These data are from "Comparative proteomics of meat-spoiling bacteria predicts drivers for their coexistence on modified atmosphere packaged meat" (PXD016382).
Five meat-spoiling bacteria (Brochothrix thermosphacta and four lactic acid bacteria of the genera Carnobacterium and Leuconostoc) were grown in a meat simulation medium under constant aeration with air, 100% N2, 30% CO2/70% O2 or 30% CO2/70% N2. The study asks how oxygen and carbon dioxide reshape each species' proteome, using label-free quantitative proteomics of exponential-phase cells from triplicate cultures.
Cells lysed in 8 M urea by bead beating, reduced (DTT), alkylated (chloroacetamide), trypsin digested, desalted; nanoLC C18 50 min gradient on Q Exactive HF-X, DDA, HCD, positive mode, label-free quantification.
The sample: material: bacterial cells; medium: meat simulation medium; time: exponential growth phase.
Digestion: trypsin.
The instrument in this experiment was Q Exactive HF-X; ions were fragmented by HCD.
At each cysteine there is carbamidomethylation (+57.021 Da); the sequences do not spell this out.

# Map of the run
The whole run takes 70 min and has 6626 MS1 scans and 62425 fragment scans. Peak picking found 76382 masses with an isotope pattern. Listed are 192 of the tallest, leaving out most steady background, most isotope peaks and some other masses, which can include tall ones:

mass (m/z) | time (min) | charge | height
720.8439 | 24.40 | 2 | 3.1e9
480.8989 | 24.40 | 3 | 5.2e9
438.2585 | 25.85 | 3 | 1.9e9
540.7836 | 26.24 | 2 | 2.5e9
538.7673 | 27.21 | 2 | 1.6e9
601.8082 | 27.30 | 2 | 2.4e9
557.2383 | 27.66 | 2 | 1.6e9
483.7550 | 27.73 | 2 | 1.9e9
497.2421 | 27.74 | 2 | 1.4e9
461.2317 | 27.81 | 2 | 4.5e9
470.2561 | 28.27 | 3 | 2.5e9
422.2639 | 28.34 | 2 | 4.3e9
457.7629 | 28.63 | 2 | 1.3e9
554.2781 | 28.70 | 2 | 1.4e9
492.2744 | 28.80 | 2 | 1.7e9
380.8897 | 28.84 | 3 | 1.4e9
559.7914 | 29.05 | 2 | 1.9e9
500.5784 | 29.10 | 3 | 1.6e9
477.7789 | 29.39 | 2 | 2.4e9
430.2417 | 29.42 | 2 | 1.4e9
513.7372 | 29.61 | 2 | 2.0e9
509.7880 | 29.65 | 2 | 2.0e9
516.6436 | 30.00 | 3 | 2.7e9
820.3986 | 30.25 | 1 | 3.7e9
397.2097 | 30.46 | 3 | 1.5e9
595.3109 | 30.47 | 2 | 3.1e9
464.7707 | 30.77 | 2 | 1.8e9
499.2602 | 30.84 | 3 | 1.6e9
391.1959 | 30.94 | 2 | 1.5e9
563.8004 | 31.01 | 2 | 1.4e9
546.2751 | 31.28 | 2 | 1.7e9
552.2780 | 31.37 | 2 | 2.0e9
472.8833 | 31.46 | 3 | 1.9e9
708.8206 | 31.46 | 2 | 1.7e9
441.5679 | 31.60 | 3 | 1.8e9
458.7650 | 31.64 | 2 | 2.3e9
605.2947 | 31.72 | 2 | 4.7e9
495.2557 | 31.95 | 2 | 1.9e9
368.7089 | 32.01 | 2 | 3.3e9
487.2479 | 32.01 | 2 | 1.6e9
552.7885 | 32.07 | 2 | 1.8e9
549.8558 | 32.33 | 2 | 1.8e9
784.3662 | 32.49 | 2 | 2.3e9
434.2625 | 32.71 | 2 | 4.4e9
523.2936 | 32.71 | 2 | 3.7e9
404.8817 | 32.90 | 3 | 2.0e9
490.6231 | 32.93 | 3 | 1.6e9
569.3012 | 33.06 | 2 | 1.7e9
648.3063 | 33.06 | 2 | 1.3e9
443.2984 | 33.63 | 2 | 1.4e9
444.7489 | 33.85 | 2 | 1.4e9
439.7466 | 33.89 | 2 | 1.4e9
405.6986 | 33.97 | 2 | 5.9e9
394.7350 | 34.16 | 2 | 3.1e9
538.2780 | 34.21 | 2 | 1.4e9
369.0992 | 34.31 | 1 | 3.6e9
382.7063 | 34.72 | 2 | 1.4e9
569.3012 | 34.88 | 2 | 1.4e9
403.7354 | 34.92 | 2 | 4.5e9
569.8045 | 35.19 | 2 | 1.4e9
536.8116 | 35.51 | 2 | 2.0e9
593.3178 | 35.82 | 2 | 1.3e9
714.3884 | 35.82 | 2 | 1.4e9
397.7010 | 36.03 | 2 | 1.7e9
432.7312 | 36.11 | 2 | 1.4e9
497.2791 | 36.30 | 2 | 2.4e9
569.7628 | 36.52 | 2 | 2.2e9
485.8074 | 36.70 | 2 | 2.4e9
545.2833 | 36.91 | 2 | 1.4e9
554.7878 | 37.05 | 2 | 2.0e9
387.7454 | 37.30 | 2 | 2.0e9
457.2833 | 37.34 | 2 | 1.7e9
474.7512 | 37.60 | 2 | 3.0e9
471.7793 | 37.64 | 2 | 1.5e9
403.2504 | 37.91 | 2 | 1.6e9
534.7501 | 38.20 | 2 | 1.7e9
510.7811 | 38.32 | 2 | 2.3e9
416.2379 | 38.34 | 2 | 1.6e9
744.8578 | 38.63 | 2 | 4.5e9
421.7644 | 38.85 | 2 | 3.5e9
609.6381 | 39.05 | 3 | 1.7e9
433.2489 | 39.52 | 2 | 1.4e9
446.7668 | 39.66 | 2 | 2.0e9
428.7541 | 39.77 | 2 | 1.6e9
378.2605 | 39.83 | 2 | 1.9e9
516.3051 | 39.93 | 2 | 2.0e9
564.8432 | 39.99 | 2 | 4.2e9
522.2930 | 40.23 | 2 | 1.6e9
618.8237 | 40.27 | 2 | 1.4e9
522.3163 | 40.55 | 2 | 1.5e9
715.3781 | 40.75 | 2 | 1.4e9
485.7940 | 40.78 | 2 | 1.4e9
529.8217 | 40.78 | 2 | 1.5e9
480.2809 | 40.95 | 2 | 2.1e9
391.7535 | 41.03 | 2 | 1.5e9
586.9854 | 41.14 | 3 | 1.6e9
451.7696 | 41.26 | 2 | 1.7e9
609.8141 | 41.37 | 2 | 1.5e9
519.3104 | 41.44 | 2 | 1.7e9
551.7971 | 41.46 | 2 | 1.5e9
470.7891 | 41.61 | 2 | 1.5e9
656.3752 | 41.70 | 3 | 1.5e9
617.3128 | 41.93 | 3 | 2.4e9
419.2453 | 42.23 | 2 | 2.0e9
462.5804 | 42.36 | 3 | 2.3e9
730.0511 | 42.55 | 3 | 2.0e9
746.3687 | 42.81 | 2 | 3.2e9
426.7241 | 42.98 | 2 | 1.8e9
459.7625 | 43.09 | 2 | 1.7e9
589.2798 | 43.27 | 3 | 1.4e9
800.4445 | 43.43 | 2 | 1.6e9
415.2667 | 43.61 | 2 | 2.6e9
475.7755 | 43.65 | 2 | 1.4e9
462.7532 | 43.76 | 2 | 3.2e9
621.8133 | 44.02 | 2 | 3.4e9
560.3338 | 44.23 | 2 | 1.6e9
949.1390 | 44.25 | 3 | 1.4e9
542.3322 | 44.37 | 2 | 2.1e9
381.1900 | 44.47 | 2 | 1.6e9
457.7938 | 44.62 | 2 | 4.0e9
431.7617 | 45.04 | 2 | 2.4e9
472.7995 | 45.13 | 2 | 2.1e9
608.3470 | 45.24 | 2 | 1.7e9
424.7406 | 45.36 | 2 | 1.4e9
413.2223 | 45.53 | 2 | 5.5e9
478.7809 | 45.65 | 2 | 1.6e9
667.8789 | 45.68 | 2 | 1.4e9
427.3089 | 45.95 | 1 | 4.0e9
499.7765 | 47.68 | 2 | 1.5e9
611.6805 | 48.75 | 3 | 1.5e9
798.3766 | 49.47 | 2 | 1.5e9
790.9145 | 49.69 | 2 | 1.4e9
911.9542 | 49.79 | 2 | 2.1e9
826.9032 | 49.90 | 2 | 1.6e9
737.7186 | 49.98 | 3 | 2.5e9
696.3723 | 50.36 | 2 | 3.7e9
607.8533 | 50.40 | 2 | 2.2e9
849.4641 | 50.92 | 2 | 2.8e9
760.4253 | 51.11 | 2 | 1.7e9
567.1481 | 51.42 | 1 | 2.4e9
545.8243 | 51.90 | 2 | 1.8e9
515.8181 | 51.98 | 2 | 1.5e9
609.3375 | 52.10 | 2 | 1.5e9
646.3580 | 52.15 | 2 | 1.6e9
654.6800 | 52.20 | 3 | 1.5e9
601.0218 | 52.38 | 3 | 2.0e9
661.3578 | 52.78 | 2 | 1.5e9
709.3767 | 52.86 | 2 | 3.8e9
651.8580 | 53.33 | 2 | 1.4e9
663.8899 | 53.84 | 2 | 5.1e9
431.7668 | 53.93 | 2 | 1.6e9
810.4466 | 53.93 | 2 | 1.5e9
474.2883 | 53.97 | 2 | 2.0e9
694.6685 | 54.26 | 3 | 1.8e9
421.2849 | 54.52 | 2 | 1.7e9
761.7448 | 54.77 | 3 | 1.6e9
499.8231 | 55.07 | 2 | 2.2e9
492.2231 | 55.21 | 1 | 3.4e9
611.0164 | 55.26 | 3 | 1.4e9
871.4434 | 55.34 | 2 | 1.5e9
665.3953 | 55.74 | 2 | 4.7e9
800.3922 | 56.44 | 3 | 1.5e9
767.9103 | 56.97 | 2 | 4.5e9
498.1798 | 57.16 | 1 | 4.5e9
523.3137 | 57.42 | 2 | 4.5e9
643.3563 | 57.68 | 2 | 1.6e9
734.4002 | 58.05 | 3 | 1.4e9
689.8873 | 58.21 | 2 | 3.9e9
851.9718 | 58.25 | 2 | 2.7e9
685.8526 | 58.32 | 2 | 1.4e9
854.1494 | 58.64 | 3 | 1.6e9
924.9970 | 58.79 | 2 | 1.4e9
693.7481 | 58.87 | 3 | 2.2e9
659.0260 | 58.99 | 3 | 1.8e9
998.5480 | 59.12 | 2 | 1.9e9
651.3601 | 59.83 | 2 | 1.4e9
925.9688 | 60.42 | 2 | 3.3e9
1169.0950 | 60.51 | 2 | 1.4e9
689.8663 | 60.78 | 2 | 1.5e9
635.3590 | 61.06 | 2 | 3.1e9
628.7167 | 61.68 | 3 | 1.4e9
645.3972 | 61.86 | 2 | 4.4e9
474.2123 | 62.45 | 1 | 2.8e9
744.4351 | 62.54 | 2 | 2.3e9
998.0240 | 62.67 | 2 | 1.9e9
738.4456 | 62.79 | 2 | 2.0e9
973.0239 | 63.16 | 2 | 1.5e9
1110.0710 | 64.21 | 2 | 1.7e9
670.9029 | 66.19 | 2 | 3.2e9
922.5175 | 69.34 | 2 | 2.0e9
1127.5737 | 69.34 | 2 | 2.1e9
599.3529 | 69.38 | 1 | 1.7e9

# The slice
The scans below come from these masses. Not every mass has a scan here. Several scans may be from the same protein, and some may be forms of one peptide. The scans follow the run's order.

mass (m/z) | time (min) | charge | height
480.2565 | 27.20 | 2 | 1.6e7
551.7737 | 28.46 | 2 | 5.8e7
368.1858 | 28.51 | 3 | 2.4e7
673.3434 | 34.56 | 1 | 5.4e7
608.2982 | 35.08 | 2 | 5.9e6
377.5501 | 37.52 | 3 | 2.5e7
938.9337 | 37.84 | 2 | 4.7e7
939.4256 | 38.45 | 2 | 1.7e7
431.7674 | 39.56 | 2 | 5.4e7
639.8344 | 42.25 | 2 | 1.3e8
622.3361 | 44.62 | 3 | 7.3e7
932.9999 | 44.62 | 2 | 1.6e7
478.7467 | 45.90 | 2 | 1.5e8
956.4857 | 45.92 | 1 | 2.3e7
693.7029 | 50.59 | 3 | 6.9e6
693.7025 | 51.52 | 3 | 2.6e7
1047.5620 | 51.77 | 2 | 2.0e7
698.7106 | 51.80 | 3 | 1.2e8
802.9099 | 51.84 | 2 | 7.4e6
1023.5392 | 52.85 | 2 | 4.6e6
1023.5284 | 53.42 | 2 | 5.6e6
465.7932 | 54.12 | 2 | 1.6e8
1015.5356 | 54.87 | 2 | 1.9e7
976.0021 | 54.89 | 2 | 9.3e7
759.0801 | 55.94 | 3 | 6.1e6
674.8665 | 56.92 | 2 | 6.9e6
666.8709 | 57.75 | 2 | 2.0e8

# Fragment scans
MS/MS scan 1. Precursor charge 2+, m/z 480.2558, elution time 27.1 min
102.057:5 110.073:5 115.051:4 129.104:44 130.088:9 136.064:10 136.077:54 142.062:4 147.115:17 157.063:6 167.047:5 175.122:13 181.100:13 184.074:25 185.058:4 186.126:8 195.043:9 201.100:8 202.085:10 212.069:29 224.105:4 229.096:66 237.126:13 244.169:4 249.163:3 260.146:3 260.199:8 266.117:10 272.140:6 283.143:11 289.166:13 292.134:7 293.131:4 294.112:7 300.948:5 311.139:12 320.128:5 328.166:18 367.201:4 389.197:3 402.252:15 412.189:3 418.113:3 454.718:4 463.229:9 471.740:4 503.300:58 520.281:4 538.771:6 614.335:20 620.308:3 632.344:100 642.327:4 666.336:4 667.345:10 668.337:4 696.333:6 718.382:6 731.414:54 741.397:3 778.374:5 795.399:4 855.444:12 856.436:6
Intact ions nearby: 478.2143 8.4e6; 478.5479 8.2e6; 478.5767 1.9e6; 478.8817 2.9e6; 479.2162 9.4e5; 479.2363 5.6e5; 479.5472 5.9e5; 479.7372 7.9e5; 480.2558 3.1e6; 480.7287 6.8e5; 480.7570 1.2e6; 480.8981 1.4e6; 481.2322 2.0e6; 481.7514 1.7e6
Candidate peptides:
1) NNVETLNR: very strong, 99%
From: Tagatose 1,6-diphosphate aldolase (lacD, A0AAW9JLI2)
Ion assignments:
- 102.06: Imm-E
- 175.12: y1
- 201.10: a2
- 212.07: b2-NH3
- 229.10: b2
- 272.14: y2-NH3
- 289.17: y2
- 311.14: b3-NH3
- 328.17: b3
- 402.25: y3
- 471.74: precursor-NH3++
- 503.30: y4
- 614.34: y5-H2O
- 632.34: y5
- 731.41: y6

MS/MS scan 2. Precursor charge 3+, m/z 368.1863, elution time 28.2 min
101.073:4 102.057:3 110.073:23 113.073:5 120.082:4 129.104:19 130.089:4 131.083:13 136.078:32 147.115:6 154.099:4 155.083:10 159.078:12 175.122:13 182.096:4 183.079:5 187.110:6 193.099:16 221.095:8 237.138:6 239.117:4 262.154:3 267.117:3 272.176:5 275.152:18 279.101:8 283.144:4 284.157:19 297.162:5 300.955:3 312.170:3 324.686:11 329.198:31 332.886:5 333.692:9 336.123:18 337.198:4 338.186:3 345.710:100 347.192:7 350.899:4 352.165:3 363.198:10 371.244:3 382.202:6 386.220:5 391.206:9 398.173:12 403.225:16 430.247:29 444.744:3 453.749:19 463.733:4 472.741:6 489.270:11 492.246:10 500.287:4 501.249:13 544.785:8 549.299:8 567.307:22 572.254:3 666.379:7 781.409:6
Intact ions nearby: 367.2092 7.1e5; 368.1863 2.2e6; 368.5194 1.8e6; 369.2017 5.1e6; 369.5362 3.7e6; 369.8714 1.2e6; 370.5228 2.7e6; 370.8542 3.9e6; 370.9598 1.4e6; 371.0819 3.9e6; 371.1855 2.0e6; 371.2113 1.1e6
Candidate peptides:
1) TGYDVHTPGR: very strong, 99%
From: Tagatose 1,6-diphosphate aldolase (lacD, A0AAW9JLI2)
Ion assignments:
- 110.07: Imm-H
- 131.08: a2
- 136.08: Imm-Y
- 155.08: internal-PG
- 159.08: b2
- 175.12: y1
- 193.10: internal-GY-CO
- 221.10: internal-GY
- 237.14: internal-VH
- 239.12: internal-HT
- 275.15: y5-H2O++
- 279.10: internal-YD
- 284.16: y5++
- 312.17: y3-NH3
- 324.69: y6-H2O++
- 329.20: y3
- 333.69: y6++
- 336.12: internal-GYD
- 338.19: internal-VHT
- 352.17: internal-DVH
- 382.20: y7-H2O++
- 391.21: y7++
- 430.25: y4
- 463.73: y8-H2O++
- 472.74: y8++
- 492.25: y9-H2O++
- 501.25: y9++
- 549.30: y5-H2O
- 567.31: y5
- 666.38: y6
- 781.41: y7

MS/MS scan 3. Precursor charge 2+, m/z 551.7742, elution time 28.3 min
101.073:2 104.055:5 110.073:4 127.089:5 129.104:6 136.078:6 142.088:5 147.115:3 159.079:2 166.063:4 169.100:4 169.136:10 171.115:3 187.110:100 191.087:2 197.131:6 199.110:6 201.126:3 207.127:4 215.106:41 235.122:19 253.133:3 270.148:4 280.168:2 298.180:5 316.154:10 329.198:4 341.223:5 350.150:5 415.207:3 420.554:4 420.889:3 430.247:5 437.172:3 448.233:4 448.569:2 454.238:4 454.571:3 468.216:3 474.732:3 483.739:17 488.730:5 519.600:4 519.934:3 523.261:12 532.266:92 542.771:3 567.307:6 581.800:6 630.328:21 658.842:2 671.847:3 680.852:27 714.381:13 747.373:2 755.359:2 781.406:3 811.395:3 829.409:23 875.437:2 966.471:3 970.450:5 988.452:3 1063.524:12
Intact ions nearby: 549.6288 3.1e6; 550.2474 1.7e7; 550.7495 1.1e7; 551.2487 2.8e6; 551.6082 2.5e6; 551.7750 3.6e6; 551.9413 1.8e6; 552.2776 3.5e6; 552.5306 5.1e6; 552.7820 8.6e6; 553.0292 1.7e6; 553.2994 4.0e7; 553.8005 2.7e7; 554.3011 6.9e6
Same neutral mass as scan 2, in a different charge state and at about the same time. The peaks in common include that scan's b2, y3, y4, y5 and y7.
Candidate peptides:
1) TGYDVHTPGR: strong, 90%
From: Tagatose 1,6-diphosphate aldolase (lacD, A0AAW9JLI2)
Ion assignments:
- 110.07: Imm-H
- 136.08: Imm-Y
- 159.08: b2
- 329.20: y3
- 430.25: y4
- 437.17: b4
- 542.77: precursor-H2O++
- 567.31: y5
- 781.41: y7

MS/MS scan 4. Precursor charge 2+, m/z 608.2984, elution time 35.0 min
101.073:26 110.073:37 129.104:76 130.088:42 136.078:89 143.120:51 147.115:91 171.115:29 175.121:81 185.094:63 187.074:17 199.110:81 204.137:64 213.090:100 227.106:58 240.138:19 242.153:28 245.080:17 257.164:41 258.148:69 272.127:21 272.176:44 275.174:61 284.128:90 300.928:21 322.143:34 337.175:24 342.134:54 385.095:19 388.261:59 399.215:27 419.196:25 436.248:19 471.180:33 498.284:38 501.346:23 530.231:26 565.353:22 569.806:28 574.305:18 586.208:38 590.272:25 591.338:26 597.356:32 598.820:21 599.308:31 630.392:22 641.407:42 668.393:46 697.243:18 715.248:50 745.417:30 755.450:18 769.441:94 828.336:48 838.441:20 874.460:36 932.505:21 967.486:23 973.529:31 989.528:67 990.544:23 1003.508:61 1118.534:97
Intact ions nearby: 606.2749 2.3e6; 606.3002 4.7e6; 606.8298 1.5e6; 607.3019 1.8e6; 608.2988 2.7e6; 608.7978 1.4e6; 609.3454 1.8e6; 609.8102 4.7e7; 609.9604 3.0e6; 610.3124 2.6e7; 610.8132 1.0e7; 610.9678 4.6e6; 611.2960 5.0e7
Candidate peptides:
1) PDEEDEIIQK: very strong, 99%
From: Tagatose 1,6-diphosphate aldolase (lacD, A0AAW9JLI2)
Ion assignments:
- 101.07: Imm-Q
- 129.10: y1-H2O
- 130.09: y1-NH3
- 147.12: y1
- 185.09: a2
- 213.09: b2
- 257.16: y2-H2O
- 258.15: y2-NH3
- 275.17: y2
- 342.13: b3
- 388.26: y3
- 471.18: b4
- 501.35: y4
- 586.21: b5
- 630.39: y5
- 697.24: b6-H2O
- 715.25: b6
- 745.42: y6
- 828.34: b7
- 874.46: y7
- 1003.51: y8
- 1118.53: y9

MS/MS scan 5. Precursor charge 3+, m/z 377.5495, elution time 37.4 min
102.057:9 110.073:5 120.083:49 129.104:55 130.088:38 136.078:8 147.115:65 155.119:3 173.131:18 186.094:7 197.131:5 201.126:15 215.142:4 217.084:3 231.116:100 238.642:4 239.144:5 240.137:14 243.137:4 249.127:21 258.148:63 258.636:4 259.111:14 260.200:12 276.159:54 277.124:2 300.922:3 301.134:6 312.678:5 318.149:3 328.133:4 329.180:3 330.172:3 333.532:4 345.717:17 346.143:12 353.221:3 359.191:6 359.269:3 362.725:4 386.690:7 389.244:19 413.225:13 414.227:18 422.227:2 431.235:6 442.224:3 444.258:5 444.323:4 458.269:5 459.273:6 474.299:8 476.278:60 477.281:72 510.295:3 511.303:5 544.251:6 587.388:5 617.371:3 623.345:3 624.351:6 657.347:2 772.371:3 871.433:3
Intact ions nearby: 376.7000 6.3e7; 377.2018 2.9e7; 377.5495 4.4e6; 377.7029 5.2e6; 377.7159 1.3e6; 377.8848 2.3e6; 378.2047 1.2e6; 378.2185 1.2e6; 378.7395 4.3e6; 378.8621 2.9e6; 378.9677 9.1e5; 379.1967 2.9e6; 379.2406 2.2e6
Candidate peptides:
1) DKYHIDVLK: very strong, 99%
From: Tagatose 1,6-diphosphate aldolase (lacD, A0AAW9JLI2)
Ion assignments:
- 110.07: Imm-H
- 129.10: y1-H2O
- 130.09: y1-NH3
- 136.08: Imm-Y
- 147.12: y1
- 260.20: y2
- 359.27: y3
- 362.73: y6++
- 386.69: b6++
- 444.26: y7++
- 474.30: y4
- 587.39: y5
- 657.35: b5
- 772.37: b6
- 871.43: b7

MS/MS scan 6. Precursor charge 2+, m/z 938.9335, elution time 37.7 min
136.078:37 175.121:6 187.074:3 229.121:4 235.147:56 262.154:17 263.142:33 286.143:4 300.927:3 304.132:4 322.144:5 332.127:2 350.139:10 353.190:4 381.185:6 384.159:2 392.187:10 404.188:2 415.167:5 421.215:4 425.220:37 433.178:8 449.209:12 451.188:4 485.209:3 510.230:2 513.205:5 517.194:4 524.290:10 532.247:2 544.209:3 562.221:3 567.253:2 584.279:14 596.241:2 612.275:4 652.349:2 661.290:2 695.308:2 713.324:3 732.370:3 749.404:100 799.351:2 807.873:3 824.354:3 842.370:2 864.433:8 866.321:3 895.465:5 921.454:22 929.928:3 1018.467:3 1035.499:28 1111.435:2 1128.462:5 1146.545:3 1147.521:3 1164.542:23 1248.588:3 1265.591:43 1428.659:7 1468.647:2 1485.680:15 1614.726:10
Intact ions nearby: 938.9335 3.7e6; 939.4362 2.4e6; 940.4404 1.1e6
Candidate peptides:
1) YVEGYTENGDPQVYSR: very strong, 99%
From: Tagatose 1,6-diphosphate aldolase (lacD, A0AAW9JLI2)
Ion assignments:
- 136.08: Imm-Y
- 175.12: y1
- 187.07: internal-EG
- 229.12: internal-VE
- 235.15: a2
- 262.15: y2
- 263.14: b2
- 286.14: internal-VEG
- 304.13: internal-GYT-H2O
- 322.14: internal-GYT
- 332.13: internal-EGY-H2O
- 350.14: internal-EGY
- 384.16: internal-NGDP
- 392.19: b3
- 421.22: a4
- 425.22: y3
- 449.21: b4
- 451.19: internal-EGYT
- 524.29: y4
- 584.28: a5
- 612.28: b5
- 652.35: y5
- 695.31: b6-H2O
- 713.32: b6
- 749.40: y6
- 799.35: y14-NH3++
- 807.87: y14++
- 824.35: b7-H2O
- 842.37: b7
- 864.43: y7
- 921.45: y8
- 929.93: precursor-H2O++
- 1018.47: y9-NH3
- 1035.50: y9
- 1111.44: b10-NH3
- 1128.46: b10
- 1147.52: y10-NH3
- 1164.54: y10
- 1265.59: y11
- 1428.66: y12
- 1468.65: y13-NH3
- 1485.68: y13
- 1614.73: y14

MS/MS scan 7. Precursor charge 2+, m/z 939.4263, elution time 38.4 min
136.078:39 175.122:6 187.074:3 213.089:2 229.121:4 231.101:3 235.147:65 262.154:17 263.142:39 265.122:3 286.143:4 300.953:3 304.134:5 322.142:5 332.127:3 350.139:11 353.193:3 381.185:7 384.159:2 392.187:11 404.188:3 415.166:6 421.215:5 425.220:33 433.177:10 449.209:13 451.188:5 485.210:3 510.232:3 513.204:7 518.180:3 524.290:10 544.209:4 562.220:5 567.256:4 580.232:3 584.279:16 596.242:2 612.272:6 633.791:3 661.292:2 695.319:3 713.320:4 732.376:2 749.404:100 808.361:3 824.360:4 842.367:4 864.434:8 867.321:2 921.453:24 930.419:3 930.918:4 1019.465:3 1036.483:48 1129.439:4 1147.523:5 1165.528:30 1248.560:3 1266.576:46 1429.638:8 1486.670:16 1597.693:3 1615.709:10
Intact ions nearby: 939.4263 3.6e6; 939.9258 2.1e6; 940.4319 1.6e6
Against scan 6, this peptide measures about 0.99 Da heavier. Shared peaks include that scan's b7, y1, y2, y3, y4, y6, y7 and y8. Shifted by that mass: that scan's b10 to 1129.44, y9 to 1036.48, y10 to 1165.53, y11 to 1266.58, y12 to 1429.64.
Candidate peptides:
1) YVEGYTEN[Deamidated]GDPQVYSR: very strong, 99%
From: Tagatose 1,6-diphosphate aldolase (lacD, A0AAW9JLI2)
Ion assignments:
- 136.08: Imm-Y
- 175.12: y1
- 187.07: internal-EG
- 213.09: internal-DP
- 229.12: internal-VE
- 231.10: internal-TE
- 235.15: a2
- 262.15: y2
- 263.14: b2
- 265.12: internal-YT
- 286.14: internal-VEG
- 304.13: internal-GYT-H2O
- 322.14: internal-GYT
- 332.13: internal-EGY-H2O
- 350.14: internal-EGY
- 392.19: b3
- 421.22: a4
- 425.22: y3
- 449.21: b4
- 451.19: internal-EGYT
- 510.23: y9-NH3++
- 524.29: y4
- 584.28: a5
- 612.27: b5
- 633.79: y11++
- 695.32: b6-H2O
- 713.32: b6
- 732.38: y6-NH3
- 749.40: y6
- 808.36: y14++
- 824.36: b7-H2O
- 842.37: b7
- 864.43: y7
- 921.45: y8
- 930.42: precursor-H2O++
- 930.92: precursor-NH3++
- 1019.47: y9-NH3
- 1036.48: y9
- 1129.44: b10
- 1147.52: y10-H2O
- 1165.53: y10
- 1248.56: y11-H2O
- 1266.58: y11
- 1429.64: y12
- 1486.67: y13
- 1597.69: y14-H2O
- 1615.71: y14

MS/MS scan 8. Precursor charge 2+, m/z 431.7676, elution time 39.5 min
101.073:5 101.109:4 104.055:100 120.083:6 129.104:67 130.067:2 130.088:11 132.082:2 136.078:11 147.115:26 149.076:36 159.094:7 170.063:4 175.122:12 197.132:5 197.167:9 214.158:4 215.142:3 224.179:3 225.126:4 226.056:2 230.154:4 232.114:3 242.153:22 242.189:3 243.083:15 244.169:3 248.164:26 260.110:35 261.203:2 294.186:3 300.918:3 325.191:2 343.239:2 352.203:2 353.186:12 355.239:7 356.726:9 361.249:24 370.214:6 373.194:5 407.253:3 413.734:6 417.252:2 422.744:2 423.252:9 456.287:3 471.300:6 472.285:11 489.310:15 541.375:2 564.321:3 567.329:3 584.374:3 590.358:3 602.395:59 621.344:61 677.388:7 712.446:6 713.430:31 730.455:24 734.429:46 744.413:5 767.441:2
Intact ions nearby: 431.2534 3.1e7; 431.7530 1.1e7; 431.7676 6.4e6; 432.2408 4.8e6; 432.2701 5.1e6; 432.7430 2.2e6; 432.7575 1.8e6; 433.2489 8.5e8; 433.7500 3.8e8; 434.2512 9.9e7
Candidate peptides:
1) KLGFLER: very strong, 98%
From: Tagatose 1,6-diphosphate aldolase (lacD, A0AAW9JLI2)
Ion assignments:
- 101.11: a1
- 120.08: Imm-F
- 175.12: y1
- 224.18: b2-H2O
- 242.19: b2
- 417.25: y3
- 423.25: precursor-NH3++
- 564.32: y4
- 621.34: y5
- 734.43: y6

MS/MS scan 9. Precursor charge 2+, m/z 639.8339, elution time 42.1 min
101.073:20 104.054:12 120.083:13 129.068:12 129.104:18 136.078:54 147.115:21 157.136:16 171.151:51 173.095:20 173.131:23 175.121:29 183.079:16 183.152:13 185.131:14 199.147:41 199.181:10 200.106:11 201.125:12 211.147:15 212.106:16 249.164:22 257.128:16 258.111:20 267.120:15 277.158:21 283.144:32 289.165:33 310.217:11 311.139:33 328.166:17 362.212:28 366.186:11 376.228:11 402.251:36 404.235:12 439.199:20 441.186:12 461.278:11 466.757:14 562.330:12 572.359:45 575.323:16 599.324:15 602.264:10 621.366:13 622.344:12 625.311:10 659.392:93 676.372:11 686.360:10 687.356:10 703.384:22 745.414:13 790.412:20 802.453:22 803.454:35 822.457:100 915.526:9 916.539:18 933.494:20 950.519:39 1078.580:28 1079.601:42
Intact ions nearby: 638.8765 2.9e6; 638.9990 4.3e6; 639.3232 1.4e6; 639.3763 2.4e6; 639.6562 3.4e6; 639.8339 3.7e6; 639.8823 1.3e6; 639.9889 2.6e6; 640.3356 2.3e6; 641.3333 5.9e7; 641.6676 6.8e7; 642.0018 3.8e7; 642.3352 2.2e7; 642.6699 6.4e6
Candidate peptides:
1) EAGAQYSGILGGR: very strong, 99%
From: Tagatose 1,6-diphosphate aldolase (lacD, A0AAW9JLI2)
Ion assignments:
- 101.07: Imm-Q
- 129.07: internal-AG
- 136.08: Imm-Y
- 173.10: a2
- 175.12: y1
- 183.08: b2-H2O
- 200.11: internal-AQ
- 257.13: internal-GAQ
- 258.11: b3
- 289.17: y3
- 311.14: b4-H2O
- 328.17: internal-AGAQ
- 402.25: y4
- 439.20: b5-H2O
- 466.76: y9-H2O++
- 572.36: y6
- 602.26: b6-H2O
- 659.39: y7
- 822.46: y8
- 933.49: y9-NH3
- 950.52: y9
- 1078.58: y11
Likely co-fragmented peptide: VVYLVQATNAAK, charge 2, m/z 638.88; its peaks: y1 147.12, b2 199.15, b3 362.21, y6 575.32, y7 703.38, y8 802.45

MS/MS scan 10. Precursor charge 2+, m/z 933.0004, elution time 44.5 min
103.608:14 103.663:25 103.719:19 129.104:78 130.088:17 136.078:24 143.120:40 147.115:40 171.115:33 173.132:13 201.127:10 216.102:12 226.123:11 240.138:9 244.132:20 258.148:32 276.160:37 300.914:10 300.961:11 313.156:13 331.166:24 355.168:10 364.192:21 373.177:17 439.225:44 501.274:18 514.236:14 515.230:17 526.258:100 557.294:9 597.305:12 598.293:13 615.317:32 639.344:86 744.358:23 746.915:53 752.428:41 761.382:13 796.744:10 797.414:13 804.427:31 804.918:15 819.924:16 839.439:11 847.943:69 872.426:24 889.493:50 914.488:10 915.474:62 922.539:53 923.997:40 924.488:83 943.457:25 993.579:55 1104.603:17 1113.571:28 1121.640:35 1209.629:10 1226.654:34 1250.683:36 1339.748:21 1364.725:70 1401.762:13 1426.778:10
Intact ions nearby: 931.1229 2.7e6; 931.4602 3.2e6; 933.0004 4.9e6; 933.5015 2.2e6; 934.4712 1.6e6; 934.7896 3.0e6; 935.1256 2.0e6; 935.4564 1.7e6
Candidate peptides:
1) GISDKNEQAGLILSYEK: very strong, 99%
From: Tagatose 1,6-diphosphate aldolase (lacD, A0AAW9JLI2)
Ion assignments:
- 129.10: y1-H2O
- 130.09: y1-NH3
- 136.08: Imm-Y
- 143.12: a2
- 147.12: y1
- 171.12: b2
- 173.13: internal-IS-CO
- 201.13: internal-IS
- 240.14: b3-H2O
- 244.13: internal-DK
- 258.15: b3
- 276.16: y2
- 313.16: internal-SDK-H2O
- 331.17: internal-SDK
- 355.17: b4-H2O
- 364.19: internal-LSY
- 373.18: b4
- 439.23: y3
- 501.27: b5
- 526.26: y4
- 557.29: b11++
- 597.31: b6-H2O
- 598.29: b6-NH3
- 615.32: b6
- 639.34: y5
- 744.36: b7
- 746.92: y13++
- 752.43: y6
- 804.43: y14++
- 839.44: y15-NH3++
- 847.94: y15++
- 872.43: b8
- 922.54: y8
- 924.00: precursor-H2O++
- 924.49: precursor-NH3++
- 943.46: b9
- 993.58: y9
- 1104.60: y10-NH3
- 1113.57: b11
- 1121.64: y10
- 1209.63: b12-NH3
- 1226.65: b12
- 1250.68: y11
- 1339.75: b13
- 1364.73: y12
- 1426.78: b14

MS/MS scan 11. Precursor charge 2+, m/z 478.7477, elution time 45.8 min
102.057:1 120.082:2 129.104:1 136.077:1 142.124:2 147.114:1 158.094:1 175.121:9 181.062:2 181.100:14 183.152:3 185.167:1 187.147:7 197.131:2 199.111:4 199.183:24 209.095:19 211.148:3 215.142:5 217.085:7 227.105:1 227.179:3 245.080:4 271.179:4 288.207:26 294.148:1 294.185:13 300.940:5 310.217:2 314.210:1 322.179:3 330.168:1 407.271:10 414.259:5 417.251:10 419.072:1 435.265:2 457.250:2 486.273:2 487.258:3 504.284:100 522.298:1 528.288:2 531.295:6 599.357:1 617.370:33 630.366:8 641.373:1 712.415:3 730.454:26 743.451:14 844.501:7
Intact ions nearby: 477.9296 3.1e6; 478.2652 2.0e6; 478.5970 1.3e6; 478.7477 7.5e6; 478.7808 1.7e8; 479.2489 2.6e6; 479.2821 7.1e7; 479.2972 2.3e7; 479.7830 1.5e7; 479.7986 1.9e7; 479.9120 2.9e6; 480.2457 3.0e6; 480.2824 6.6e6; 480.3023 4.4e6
Candidate peptides:
1) DEALAYFK: strong, 90%
From: Tagatose 1,6-diphosphate aldolase (lacD, A0AAW9JLI2)
Ion assignments:
- 102.06: Imm-E
- 120.08: Imm-F
- 129.10: y1-H2O
- 136.08: Imm-Y
- 147.11: y1
- 217.09: a2
- 245.08: b2
- 294.19: y2
- 457.25: y3
- 528.29: y4
- 641.37: y5
- 712.42: y6
Likely co-fragmented peptide: ITLVNELR, charge 2, m/z 479.30; its peaks: y1 175.12, b2 215.14, y2 288.21, y3 417.25, y4 531.30, y5 630.37, y6 743.45, y7 844.50

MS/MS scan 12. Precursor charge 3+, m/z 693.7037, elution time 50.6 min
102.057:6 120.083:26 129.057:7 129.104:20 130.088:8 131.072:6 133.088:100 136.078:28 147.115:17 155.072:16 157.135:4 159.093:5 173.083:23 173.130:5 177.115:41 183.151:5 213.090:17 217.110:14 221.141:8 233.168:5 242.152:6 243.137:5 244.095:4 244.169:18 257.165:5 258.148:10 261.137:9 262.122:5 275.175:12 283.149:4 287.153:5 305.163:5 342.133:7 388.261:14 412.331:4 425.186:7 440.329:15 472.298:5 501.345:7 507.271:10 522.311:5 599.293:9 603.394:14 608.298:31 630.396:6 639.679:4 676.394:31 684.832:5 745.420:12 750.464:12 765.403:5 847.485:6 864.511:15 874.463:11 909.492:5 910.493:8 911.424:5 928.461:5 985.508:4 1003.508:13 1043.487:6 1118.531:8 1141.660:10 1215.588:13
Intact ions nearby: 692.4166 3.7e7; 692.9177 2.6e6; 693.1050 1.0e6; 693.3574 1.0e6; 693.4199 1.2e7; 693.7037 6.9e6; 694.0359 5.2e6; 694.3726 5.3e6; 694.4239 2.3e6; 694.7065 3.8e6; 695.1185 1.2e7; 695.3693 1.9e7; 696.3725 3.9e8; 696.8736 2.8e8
Compared with scan 4, this peptide measures about 863.51 Da heavier. Shared peaks include that scan's y2, y3, y4, y5, y6, y7, y8 and y9.
Candidate peptides:
1) KVLVYFNPDEEDEIIQK: very strong, 99%
From: Tagatose 1,6-diphosphate aldolase (lacD, A0AAW9JLI2)
Ion assignments:
- 102.06: Imm-E
- 120.08: Imm-F
- 129.10: y1-H2O
- 130.09: y1-NH3
- 136.08: Imm-Y
- 147.12: y1
- 257.17: y2-H2O
- 258.15: y2-NH3
- 275.18: y2
- 342.13: internal-PDE
- 388.26: y3
- 412.33: a4
- 425.19: internal-YFN
- 440.33: b4
- 501.35: y4
- 599.29: y10-H2O++
- 603.39: b5
- 608.30: y10++
- 630.40: y5
- 745.42: y6
- 750.46: b6
- 847.49: b7-NH3
- 864.51: b7
- 874.46: y7
- 1003.51: y8
- 1118.53: y9
- 1215.59: y10

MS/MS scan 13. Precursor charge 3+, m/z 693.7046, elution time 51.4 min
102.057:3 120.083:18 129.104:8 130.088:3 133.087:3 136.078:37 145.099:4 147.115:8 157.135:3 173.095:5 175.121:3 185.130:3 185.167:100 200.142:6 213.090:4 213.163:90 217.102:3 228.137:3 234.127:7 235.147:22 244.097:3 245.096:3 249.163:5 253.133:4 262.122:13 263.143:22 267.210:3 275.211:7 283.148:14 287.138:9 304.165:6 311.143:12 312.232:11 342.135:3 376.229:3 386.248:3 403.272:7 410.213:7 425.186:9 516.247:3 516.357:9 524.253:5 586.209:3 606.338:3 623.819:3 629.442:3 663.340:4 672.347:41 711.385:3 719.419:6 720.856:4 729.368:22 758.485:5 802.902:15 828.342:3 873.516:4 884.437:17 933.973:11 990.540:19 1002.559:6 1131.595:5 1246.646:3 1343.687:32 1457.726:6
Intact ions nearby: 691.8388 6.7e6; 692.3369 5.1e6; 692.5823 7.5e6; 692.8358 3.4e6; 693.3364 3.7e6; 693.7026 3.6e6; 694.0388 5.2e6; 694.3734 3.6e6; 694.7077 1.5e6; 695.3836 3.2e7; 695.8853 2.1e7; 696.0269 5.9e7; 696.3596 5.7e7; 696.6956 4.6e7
Candidate peptides:
1) VLVYFNPDEEDEIIQKK: very strong, 99%
From: Tagatose 1,6-diphosphate aldolase (lacD, A0AAW9JLI2)
Ion assignments:
- 102.06: Imm-E
- 120.08: Imm-F
- 129.10: y1-H2O
- 130.09: y1-NH3
- 136.08: Imm-Y
- 147.12: y1
- 185.17: a2
- 213.09: internal-PD
- 213.16: b2
- 234.13: internal-FN-CO
- 235.15: internal-VY-CO
- 262.12: internal-FN
- 263.14: internal-VY
- 275.21: y2
- 283.15: internal-YF-CO
- 311.14: internal-YF
- 312.23: b3
- 342.14: internal-PDE
- 376.23: internal-LVY
- 386.25: y3-NH3
- 403.27: y3
- 410.21: internal-VYF
- 425.19: internal-YFN
- 516.36: y4
- 586.21: internal-PDEED
- 623.82: y10++
- 629.44: y5
- 663.34: y11-H2O++
- 672.35: y11++
- 720.86: y12-NH3++
- 729.37: y12++
- 758.49: y6
- 802.90: y13++
- 873.52: y7
- 884.44: y14++
- 933.97: y15++
- 1002.56: y8
- 1131.60: y9
- 1343.69: y11
- 1457.73: y12

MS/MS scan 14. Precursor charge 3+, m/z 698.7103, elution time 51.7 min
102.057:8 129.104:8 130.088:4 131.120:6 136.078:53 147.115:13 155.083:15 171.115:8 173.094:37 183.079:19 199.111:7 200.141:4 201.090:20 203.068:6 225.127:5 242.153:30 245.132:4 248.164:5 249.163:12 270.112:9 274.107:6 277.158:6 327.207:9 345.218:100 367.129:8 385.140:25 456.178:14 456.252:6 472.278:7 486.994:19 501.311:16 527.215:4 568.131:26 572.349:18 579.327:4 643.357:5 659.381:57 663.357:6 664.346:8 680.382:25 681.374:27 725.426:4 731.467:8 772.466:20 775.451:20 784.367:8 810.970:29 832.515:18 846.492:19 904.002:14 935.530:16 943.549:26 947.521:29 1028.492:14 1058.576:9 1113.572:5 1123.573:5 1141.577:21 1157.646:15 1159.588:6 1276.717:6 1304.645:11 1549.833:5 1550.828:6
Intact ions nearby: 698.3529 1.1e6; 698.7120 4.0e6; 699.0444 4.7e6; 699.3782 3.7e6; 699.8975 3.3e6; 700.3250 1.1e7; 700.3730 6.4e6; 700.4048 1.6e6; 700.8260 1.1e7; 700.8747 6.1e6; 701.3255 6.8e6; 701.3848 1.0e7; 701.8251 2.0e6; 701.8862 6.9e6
Candidate peptides:
1) EASDAATRPFIYLSAGVPTK: very strong, 99%
From: Tagatose 1,6-diphosphate aldolase (lacD, A0AAW9JLI2)
Ion assignments:
- 102.06: a1
- 129.10: y1-H2O
- 130.09: y1-NH3
- 136.08: Imm-Y
- 147.12: y1
- 171.12: internal-PT-CO
- 173.09: a2
- 183.08: b2-H2O
- 199.11: internal-PT
- 201.09: b2
- 203.07: internal-SD
- 242.15: y5-H2O++
- 245.13: internal-PF
- 248.16: y2
- 249.16: internal-IY-CO
- 270.11: b3-H2O
- 274.11: internal-ASD
- 277.16: internal-IY
- 327.21: y3-H2O
- 345.22: y3
- 385.14: b4-H2O
- 456.18: b5-H2O
- 501.31: y5
- 527.22: b6-H2O
- 572.35: y6
- 659.38: y7
- 772.47: y8
- 775.45: y14++
- 784.37: b8-H2O
- 810.97: y15++
- 846.49: y16++
- 904.00: y17++
- 935.53: y9
- 947.52: y18++
- 1028.49: b10-H2O
- 1141.58: b11-H2O
- 1159.59: b11
- 1304.65: b12-H2O

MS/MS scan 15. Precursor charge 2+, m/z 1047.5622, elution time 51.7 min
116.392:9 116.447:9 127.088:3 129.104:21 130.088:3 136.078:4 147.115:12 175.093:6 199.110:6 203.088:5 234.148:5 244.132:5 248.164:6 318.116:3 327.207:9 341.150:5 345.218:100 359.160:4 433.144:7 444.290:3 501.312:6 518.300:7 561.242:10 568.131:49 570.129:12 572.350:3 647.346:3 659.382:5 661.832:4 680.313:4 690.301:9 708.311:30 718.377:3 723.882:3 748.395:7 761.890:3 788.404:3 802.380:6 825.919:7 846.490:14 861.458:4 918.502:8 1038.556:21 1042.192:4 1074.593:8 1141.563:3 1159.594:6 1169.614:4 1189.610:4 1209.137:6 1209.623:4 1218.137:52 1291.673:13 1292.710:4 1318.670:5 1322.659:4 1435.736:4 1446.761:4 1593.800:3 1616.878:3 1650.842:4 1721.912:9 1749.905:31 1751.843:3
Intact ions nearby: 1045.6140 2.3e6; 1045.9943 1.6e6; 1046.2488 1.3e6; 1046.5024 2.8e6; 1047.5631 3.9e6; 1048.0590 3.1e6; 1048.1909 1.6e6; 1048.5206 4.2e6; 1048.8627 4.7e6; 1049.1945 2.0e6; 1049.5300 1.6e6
The same neutral mass as scan 14, at another charge and at about the same time. Shared peaks include scan 14's b11, y1, y2, y3, y5, y6, y7 and y16++.
Candidate peptides:
1) EASDAATRPFIYLSAGVPTK: very strong, 99%
From: Tagatose 1,6-diphosphate aldolase (lacD, A0AAW9JLI2)
Ion assignments:
- 129.10: y1-H2O
- 130.09: y1-NH3
- 136.08: Imm-Y
- 147.12: y1
- 199.11: internal-PT
- 244.13: internal-AAT
- 248.16: y2
- 327.21: y3-H2O
- 345.22: y3
- 359.16: internal-DAAT
- 444.29: y4
- 501.31: y5
- 572.35: y6
- 659.38: y7
- 661.83: b12++
- 718.38: b13++
- 761.89: b14++
- 788.40: b15-H2O++
- 802.38: b8
- 825.92: b16++
- 846.49: y16++
- 918.50: y9-NH3
- 1038.56: precursor-H2O++
- 1141.56: b11-H2O
- 1159.59: b11
- 1322.66: b12
- 1435.74: b13
- 1593.80: b15
- 1650.84: b16
- 1721.91: a17
- 1749.91: b17
Likely co-fragmented peptide: AMDDKFPGGETLTYGLKEDGVGITEGNLSK, charge 3, m/z 1048.19; its peaks: b2 203.09, y2 234.15, b3 318.12, b4 433.14, y5 518.30, b5 561.24, y6 647.35, b6 708.31, y7 748.40, y11 1074.59, y13 1318.67, y14 1446.76, y16 1616.88

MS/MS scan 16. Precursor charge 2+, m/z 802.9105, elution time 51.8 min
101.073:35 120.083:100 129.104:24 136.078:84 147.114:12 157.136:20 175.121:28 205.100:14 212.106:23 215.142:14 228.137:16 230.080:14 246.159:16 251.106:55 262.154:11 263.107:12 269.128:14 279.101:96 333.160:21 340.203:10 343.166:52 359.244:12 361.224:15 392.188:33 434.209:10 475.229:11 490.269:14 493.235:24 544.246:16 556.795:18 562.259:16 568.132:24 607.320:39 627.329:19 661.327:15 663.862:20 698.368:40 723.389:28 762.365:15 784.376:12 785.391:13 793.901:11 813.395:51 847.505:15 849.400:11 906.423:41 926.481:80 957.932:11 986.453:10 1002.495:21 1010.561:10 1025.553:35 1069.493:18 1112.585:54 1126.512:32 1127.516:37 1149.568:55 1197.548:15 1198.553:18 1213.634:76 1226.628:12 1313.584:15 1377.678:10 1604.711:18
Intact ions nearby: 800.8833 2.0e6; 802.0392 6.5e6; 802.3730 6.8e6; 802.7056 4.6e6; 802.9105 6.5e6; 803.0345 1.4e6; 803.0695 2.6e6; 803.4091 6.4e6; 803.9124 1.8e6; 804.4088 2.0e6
Candidate peptides:
1) DYITSVLDAHEVSR: very strong, 99%
From: Magnesium transporter CorA family protein (RAK27_06585, A0AAW9JXF9)
Ion assignments:
- 136.08: Imm-Y
- 175.12: y1
- 215.14: internal-IT
- 251.11: a2
- 262.15: y2
- 279.10: b2
- 361.22: y3
- 392.19: b3
- 475.23: b4-H2O
- 490.27: y4
- 493.24: b4
- 556.80: y10++
- 562.26: b5-H2O
- 607.32: y11++
- 627.33: y5
- 661.33: b6-H2O
- 663.86: y12++
- 698.37: y6
- 793.90: precursor-H2O++
- 813.40: y7
- 926.48: y8
- 1025.55: y9
- 1112.59: y10
- 1213.63: y11

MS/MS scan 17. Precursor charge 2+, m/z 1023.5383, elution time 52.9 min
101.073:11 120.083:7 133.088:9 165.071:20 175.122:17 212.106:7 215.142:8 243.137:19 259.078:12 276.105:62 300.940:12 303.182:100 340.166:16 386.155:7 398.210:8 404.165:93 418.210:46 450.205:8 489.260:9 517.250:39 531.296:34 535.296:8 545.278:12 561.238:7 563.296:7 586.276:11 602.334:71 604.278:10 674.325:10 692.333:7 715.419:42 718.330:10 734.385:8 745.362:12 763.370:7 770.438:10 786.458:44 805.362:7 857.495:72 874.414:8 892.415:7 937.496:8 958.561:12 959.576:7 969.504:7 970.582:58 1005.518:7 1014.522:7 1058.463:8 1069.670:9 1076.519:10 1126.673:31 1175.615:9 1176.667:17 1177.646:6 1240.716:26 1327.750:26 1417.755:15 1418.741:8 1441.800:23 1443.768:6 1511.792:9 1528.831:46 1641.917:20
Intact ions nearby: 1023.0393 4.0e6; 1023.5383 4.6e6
Candidate peptides:
1) M[Oxidation]QQLSNSNGVIAALAIDQR with an M+1 precursor: very strong, 99%
From: Tagatose 1,6-diphosphate aldolase (lacD, A0AAW9JLI2)
Ion assignments:
- 101.07: Imm-Q
- 175.12: y1
- 212.11: b2-CH4SO
- 259.08: b2-NH3
- 276.11: b2
- 303.18: y2
- 340.17: b3-CH4SO
- 386.16: b3-H2O
- 404.17: b3
- 418.21: y3
- 517.25: b4
- 531.30: y4
- 586.28: b5-H2O
- 602.33: y5
- 715.42: y6
- 718.33: b6
- 786.46: y7
- 805.36: b7
- 857.50: y8
- 970.58: y9
- 1014.52: precursor-NH3++
- 1058.46: b10-NH3
- 1126.67: y11
- 1240.72: y12
- 1327.75: y13
- 1441.80: y14
- 1511.79: y15-NH3
- 1528.83: y15
- 1641.92: y16

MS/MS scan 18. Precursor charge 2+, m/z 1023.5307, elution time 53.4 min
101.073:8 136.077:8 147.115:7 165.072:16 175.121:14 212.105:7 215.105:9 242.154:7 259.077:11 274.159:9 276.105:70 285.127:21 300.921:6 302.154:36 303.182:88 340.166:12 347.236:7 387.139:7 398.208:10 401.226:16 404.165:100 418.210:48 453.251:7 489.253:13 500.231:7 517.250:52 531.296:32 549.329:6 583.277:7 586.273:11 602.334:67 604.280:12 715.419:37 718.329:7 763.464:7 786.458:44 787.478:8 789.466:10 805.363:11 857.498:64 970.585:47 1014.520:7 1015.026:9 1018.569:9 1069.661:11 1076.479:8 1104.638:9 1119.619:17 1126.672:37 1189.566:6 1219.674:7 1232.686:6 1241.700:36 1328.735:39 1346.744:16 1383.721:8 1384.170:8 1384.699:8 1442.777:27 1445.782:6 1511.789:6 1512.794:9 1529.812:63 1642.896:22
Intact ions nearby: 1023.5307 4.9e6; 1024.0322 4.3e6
Candidate peptides:
1) M[Oxidation]QQLSNSN[Deamidated]GVIAALAIDQR: very strong, 99%
From: Tagatose 1,6-diphosphate aldolase (lacD, A0AAW9JLI2)
Ion assignments:
- 101.07: Imm-Q
- 175.12: y1
- 212.11: b2-CH4SO
- 242.15: internal-QL
- 259.08: b2-NH3
- 276.11: b2
- 303.18: y2
- 340.17: b3-CH4SO
- 387.14: b3-NH3
- 404.17: b3
- 418.21: y3
- 453.25: b4-CH4SO
- 489.25: a4
- 517.25: b4
- 531.30: y4
- 586.27: b5-H2O
- 602.33: y5
- 604.28: b5
- 715.42: y6
- 718.33: b6
- 786.46: y7
- 805.36: b7
- 857.50: y8
- 970.59: y9
- 1014.52: precursor-H2O++
- 1015.03: precursor-NH3++
- 1076.48: b10
- 1126.67: y11
- 1189.57: b11
- 1241.70: y12
- 1328.74: y13
- 1442.78: y14
- 1511.79: y15-H2O
- 1512.79: y15-NH3
- 1529.81: y15
- 1642.90: y16

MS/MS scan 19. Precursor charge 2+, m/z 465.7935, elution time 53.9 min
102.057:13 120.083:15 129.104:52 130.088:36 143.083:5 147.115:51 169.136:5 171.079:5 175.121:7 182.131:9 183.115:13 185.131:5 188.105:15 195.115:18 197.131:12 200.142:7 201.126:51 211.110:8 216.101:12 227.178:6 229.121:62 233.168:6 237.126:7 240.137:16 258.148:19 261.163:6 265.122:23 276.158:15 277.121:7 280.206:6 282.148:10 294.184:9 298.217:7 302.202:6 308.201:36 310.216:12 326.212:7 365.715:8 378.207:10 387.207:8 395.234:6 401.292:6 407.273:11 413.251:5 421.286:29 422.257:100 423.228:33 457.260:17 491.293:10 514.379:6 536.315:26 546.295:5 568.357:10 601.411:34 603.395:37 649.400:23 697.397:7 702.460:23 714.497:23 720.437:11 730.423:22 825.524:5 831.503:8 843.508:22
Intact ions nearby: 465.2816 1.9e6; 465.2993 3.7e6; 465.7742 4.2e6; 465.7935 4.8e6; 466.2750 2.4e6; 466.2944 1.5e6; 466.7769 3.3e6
Candidate peptides:
1) VEVPVLFK: very strong, 99%
From: Tagatose 1,6-diphosphate aldolase (lacD, A0AAW9JLI2)
Ion assignments:
- 102.06: Imm-E
- 120.08: Imm-F
- 129.10: y1-H2O
- 130.09: y1-NH3
- 147.12: y1
- 201.13: a2
- 211.11: b2-H2O
- 229.12: b2
- 294.18: y2
- 302.20: y5++
- 310.22: internal-PVL
- 407.27: y3
- 603.40: y5
- 702.46: y6
- 831.50: y7

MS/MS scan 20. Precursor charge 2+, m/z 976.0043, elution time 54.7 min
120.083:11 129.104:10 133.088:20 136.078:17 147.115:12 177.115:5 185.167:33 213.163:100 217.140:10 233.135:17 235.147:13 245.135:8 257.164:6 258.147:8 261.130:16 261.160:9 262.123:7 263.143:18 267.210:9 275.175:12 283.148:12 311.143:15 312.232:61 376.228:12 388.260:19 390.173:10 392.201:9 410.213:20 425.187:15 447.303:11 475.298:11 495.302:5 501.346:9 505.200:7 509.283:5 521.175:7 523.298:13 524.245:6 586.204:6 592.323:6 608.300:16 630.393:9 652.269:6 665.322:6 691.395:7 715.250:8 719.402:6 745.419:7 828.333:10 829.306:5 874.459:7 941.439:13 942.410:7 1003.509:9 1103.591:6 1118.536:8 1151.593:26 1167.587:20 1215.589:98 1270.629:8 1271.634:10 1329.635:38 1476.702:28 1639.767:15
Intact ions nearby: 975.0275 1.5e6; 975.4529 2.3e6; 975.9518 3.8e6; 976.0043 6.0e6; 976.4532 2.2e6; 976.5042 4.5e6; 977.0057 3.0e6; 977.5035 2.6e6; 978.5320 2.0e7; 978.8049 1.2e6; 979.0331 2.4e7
Relative to scan 12, the neutral mass is about 128.10 Da lighter. Recurring here: that scan's y4, y5, y6, y7, y8, y9, y10 and y10++. Shifted by that mass: scan 12's b4 to 312.23 (b3 here), b5 to 475.30 (b4 here).
Candidate peptides:
1) VLVYFNPDEEDEIIQK: very strong, 99%
From: Tagatose 1,6-diphosphate aldolase (lacD, A0AAW9JLI2)
Ion assignments:
- 120.08: Imm-F
- 129.10: y1-H2O
- 136.08: Imm-Y
- 147.12: y1
- 185.17: a2
- 213.16: b2
- 235.15: internal-VY-CO
- 257.16: y2-H2O
- 258.15: y2-NH3
- 262.12: internal-FN
- 263.14: internal-VY
- 275.18: y2
- 283.15: internal-YF-CO
- 311.14: internal-YF
- 312.23: b3
- 376.23: internal-LVY
- 388.26: y3
- 410.21: internal-VYF
- 425.19: internal-YFN
- 447.30: a4
- 475.30: b4
- 501.35: y4
- 523.30: internal-LVYF
- 586.20: internal-PDEED
- 608.30: y10++
- 630.39: y5
- 665.32: y11++
- 715.25: internal-PDEEDE
- 745.42: y6
- 874.46: y7
- 1003.51: y8
- 1118.54: y9
- 1215.59: y10
- 1329.64: y11
- 1476.70: y12
- 1639.77: y13

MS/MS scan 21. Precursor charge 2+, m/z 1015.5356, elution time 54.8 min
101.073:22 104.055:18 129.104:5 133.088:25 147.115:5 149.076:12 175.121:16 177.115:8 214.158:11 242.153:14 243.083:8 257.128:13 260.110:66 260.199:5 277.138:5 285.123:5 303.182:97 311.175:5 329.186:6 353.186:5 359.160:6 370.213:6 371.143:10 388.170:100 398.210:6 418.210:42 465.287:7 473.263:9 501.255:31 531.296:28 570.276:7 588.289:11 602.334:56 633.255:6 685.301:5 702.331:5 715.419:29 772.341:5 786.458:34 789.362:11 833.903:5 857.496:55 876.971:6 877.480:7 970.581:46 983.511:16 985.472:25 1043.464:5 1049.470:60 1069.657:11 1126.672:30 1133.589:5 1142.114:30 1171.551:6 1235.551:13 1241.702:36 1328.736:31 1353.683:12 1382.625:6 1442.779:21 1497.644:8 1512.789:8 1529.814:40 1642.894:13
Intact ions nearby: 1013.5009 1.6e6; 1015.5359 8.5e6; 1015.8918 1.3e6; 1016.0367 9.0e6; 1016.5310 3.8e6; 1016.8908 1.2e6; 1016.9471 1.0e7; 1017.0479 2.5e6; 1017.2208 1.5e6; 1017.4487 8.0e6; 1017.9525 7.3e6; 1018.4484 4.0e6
Against scan 18, the neutral mass is about 15.99 Da lighter. Recurring here: scan 18's y8, y9, y11, y12, y13, y14, y15 and y16. Moved by the same mass: that scan's b2 to 260.11, b3 to 388.17, b4 to 501.26, b5 to 588.29, b6 to 702.33.
Candidate peptides:
1) MQQLSNSN[Deamidated]GVIAALAIDQR: very strong, 99%
From: Tagatose 1,6-diphosphate aldolase (lacD, A0AAW9JLI2)
Ion assignments:
- 101.07: Imm-Q
- 104.06: Imm-M
- 175.12: y1
- 214.16: internal-QL-CO
- 242.15: internal-QL
- 243.08: b2-NH3
- 257.13: internal-QQ
- 260.11: b2
- 303.18: y2
- 311.18: internal-QLS-H2O
- 329.19: internal-QLS
- 359.16: internal-SN[Deamidated]GV
- 370.21: internal-QQL
- 371.14: b3-NH3
- 388.17: b3
- 418.21: y3
- 473.26: a4
- 501.26: b4
- 531.30: y4
- 570.28: b5-H2O
- 588.29: b5
- 602.33: y5
- 685.30: b6-NH3
- 702.33: b6
- 715.42: y6
- 772.34: b7-NH3
- 786.46: y7
- 789.36: b7
- 857.50: y8
- 876.97: y17-H2O++
- 877.48: y17-H2O++ isotope
- 970.58: y9
- 1043.46: b10-NH3
- 1069.66: y10
- 1126.67: y11
- 1241.70: y12
- 1328.74: y13
- 1442.78: y14
- 1512.79: y15-NH3
- 1529.81: y15
- 1642.89: y16

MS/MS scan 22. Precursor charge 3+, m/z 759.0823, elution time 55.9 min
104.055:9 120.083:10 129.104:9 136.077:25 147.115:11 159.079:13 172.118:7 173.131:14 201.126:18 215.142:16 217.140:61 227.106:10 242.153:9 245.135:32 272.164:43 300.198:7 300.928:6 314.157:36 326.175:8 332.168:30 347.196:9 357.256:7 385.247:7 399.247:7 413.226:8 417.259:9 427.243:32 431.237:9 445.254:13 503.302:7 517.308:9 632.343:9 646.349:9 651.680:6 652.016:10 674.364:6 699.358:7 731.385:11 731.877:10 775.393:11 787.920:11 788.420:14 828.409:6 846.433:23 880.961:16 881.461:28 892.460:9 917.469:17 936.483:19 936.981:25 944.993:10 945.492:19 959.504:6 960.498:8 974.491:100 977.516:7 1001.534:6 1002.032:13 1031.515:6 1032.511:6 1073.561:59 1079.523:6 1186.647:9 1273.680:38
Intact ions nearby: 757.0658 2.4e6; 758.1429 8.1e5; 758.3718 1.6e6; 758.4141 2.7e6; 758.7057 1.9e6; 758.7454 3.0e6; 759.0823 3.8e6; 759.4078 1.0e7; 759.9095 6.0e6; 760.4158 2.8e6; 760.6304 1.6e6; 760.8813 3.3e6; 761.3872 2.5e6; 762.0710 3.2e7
Candidate peptides:
1) TGLIQWLDTTGKNNVETLNR with an M+2 precursor: strong, 85%
From: Tagatose 1,6-diphosphate aldolase (lacD, A0AAW9JLI2)
Ion assignments:
- 159.08: b2
- 272.16: b3
- 357.26: a4
- 385.25: b4
- 503.30: y4
- 632.34: y5
- 731.39: y13++
- 787.92: y14++
- 788.42: y14++ isotope
- 880.96: y15++
- 881.46: y15++ isotope
- 936.48: b17++
- 936.98: b17++ isotope
- 944.99: y16++
- 945.49: y16++ isotope
- 959.50: y8
- 960.50: y8 isotope
- 1001.53: y17++
- 1002.03: y17++ isotope

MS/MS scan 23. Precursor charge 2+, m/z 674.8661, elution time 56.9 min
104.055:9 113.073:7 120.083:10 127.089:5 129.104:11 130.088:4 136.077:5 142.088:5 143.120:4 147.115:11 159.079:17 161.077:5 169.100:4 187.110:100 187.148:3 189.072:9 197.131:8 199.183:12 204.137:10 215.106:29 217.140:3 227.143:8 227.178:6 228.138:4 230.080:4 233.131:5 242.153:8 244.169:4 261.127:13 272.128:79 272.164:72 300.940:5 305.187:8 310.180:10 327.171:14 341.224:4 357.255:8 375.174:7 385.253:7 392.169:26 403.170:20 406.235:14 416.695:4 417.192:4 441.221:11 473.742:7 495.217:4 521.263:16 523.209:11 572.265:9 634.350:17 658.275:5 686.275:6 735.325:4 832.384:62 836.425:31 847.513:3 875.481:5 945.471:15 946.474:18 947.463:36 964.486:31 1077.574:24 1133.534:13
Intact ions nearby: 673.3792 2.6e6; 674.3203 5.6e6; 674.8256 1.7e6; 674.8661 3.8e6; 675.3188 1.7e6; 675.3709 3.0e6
Candidate peptides:
1) TGLIQW[Oxidation]LDTTGK: strong, 90%
From: Tagatose 1,6-diphosphate aldolase (lacD, A0AAW9JLI2)
Ion assignments:
- 129.10: y1-H2O
- 130.09: y1-NH3
- 147.12: y1
- 159.08: b2
- 187.11: y2-NH3
- 199.18: internal-LI-CO
- 204.14: y2
- 227.18: internal-LI
- 242.15: internal-IQ
- 244.17: a3
- 272.16: b3
- 305.19: y3
- 357.26: a4
- 385.25: b4
- 406.24: y4
- 473.74: y8-H2O++
- 521.26: y5
- 634.35: y6
- 836.43: y7
- 946.47: y8-H2O
- 947.46: y8-NH3
- 964.49: y8
- 1077.57: y9

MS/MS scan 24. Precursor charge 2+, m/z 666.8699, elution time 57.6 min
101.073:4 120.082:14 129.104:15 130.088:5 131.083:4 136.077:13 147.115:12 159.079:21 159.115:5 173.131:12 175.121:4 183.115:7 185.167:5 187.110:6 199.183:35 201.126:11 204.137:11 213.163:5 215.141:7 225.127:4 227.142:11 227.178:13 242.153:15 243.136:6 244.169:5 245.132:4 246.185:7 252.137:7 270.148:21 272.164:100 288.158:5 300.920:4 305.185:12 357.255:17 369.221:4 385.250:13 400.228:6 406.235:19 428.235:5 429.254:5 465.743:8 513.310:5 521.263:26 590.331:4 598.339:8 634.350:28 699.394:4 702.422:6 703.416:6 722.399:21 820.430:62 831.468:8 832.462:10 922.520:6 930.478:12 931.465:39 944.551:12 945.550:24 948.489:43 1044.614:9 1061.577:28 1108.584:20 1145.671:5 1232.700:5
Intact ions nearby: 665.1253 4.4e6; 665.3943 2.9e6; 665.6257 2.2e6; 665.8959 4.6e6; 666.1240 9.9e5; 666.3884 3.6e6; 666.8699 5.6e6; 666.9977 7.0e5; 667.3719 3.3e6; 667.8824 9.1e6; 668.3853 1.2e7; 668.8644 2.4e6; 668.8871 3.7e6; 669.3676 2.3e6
Relative to scan 23, the neutral mass is about 15.99 Da lighter. Shared peaks include that scan's b3, b4, y1, y2, y3, y4, y5 and y6. Shifted by that mass: scan 23's y7 to 820.43, y8 to 948.49, y9 to 1061.58.
Candidate peptides:
1) TGLIQWLDTTGK: very strong, 99%
From: Tagatose 1,6-diphosphate aldolase (lacD, A0AAW9JLI2)
Ion assignments:
- 101.07: Imm-Q
- 129.10: y1-H2O
- 130.09: y1-NH3
- 131.08: a2
- 147.12: y1
- 159.08: b2
- 187.11: y2-NH3
- 199.18: internal-LI-CO
- 204.14: y2
- 227.18: internal-LI
- 242.15: internal-IQ
- 244.17: a3
- 272.16: b3
- 288.16: y3-NH3
- 305.19: y3
- 357.26: a4
- 385.25: b4
- 406.24: y4
- 428.24: internal-IQW
- 465.74: y8-H2O++
- 513.31: b5
- 521.26: y5
- 634.35: y6
- 699.39: b6
- 820.43: y7
- 930.48: y8-H2O
- 931.47: y8-NH3
- 948.49: y8
- 1061.58: y9

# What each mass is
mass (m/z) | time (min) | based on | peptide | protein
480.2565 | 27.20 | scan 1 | NNVETLNR | lacD
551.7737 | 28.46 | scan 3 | TGYDVHTPGR | lacD
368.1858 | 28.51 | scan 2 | TGYDVHTPGR | lacD
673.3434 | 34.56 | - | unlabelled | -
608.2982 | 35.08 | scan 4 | PDEEDEIIQK | lacD
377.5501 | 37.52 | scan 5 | DKYHIDVLK | lacD
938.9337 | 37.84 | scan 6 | YVEGYTENGDPQVYSR | lacD
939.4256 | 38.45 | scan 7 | YVEGYTEN[Deamidated]GDPQVYSR | lacD
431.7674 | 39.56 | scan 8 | KLGFLER | lacD
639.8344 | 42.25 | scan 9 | EAGAQYSGILGGR | lacD
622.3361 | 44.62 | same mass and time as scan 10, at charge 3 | GISDKNEQAGLILSYEK | lacD
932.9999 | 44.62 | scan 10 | GISDKNEQAGLILSYEK | lacD
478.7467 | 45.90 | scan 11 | DEALAYFK | lacD
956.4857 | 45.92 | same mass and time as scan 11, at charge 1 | DEALAYFK | lacD
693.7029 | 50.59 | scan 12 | KVLVYFNPDEEDEIIQK | lacD
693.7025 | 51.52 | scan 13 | VLVYFNPDEEDEIIQKK | lacD
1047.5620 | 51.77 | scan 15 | EASDAATRPFIYLSAGVPTK | lacD
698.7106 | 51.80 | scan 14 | EASDAATRPFIYLSAGVPTK | lacD
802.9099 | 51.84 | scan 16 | DYITSVLDAHEVSR | Magnesium transporter CorA family protein (A0AAW9JXF9)
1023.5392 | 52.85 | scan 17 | M[Oxidation]QQLSNSNGVIAALAIDQR with an M+1 precursor | lacD
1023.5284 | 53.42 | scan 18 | M[Oxidation]QQLSNSN[Deamidated]GVIAALAIDQR | lacD
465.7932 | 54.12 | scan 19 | VEVPVLFK | lacD
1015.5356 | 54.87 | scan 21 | MQQLSNSN[Deamidated]GVIAALAIDQR | lacD
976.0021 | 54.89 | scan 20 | VLVYFNPDEEDEIIQK | lacD
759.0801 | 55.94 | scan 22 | TGLIQWLDTTGKNNVETLNR with an M+2 precursor | lacD
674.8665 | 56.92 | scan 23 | TGLIQW[Oxidation]LDTTGK | lacD
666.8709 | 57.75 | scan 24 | TGLIQWLDTTGK | lacD

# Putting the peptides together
- Scans 1, 2, 3, 4, 5, 6, 7, 8, 9, 10, 11, 12, 13, 14, 15, 17, 18, 19, 20, 21, 22, 23 and 24: 17 peptides of Tagatose 1,6-diphosphate aldolase (lacD, A0AAW9JLI2). These scans cover residues 14-32, 81-107, 129-152, 201-261, 272-284 and 300-319 of its 347 residues.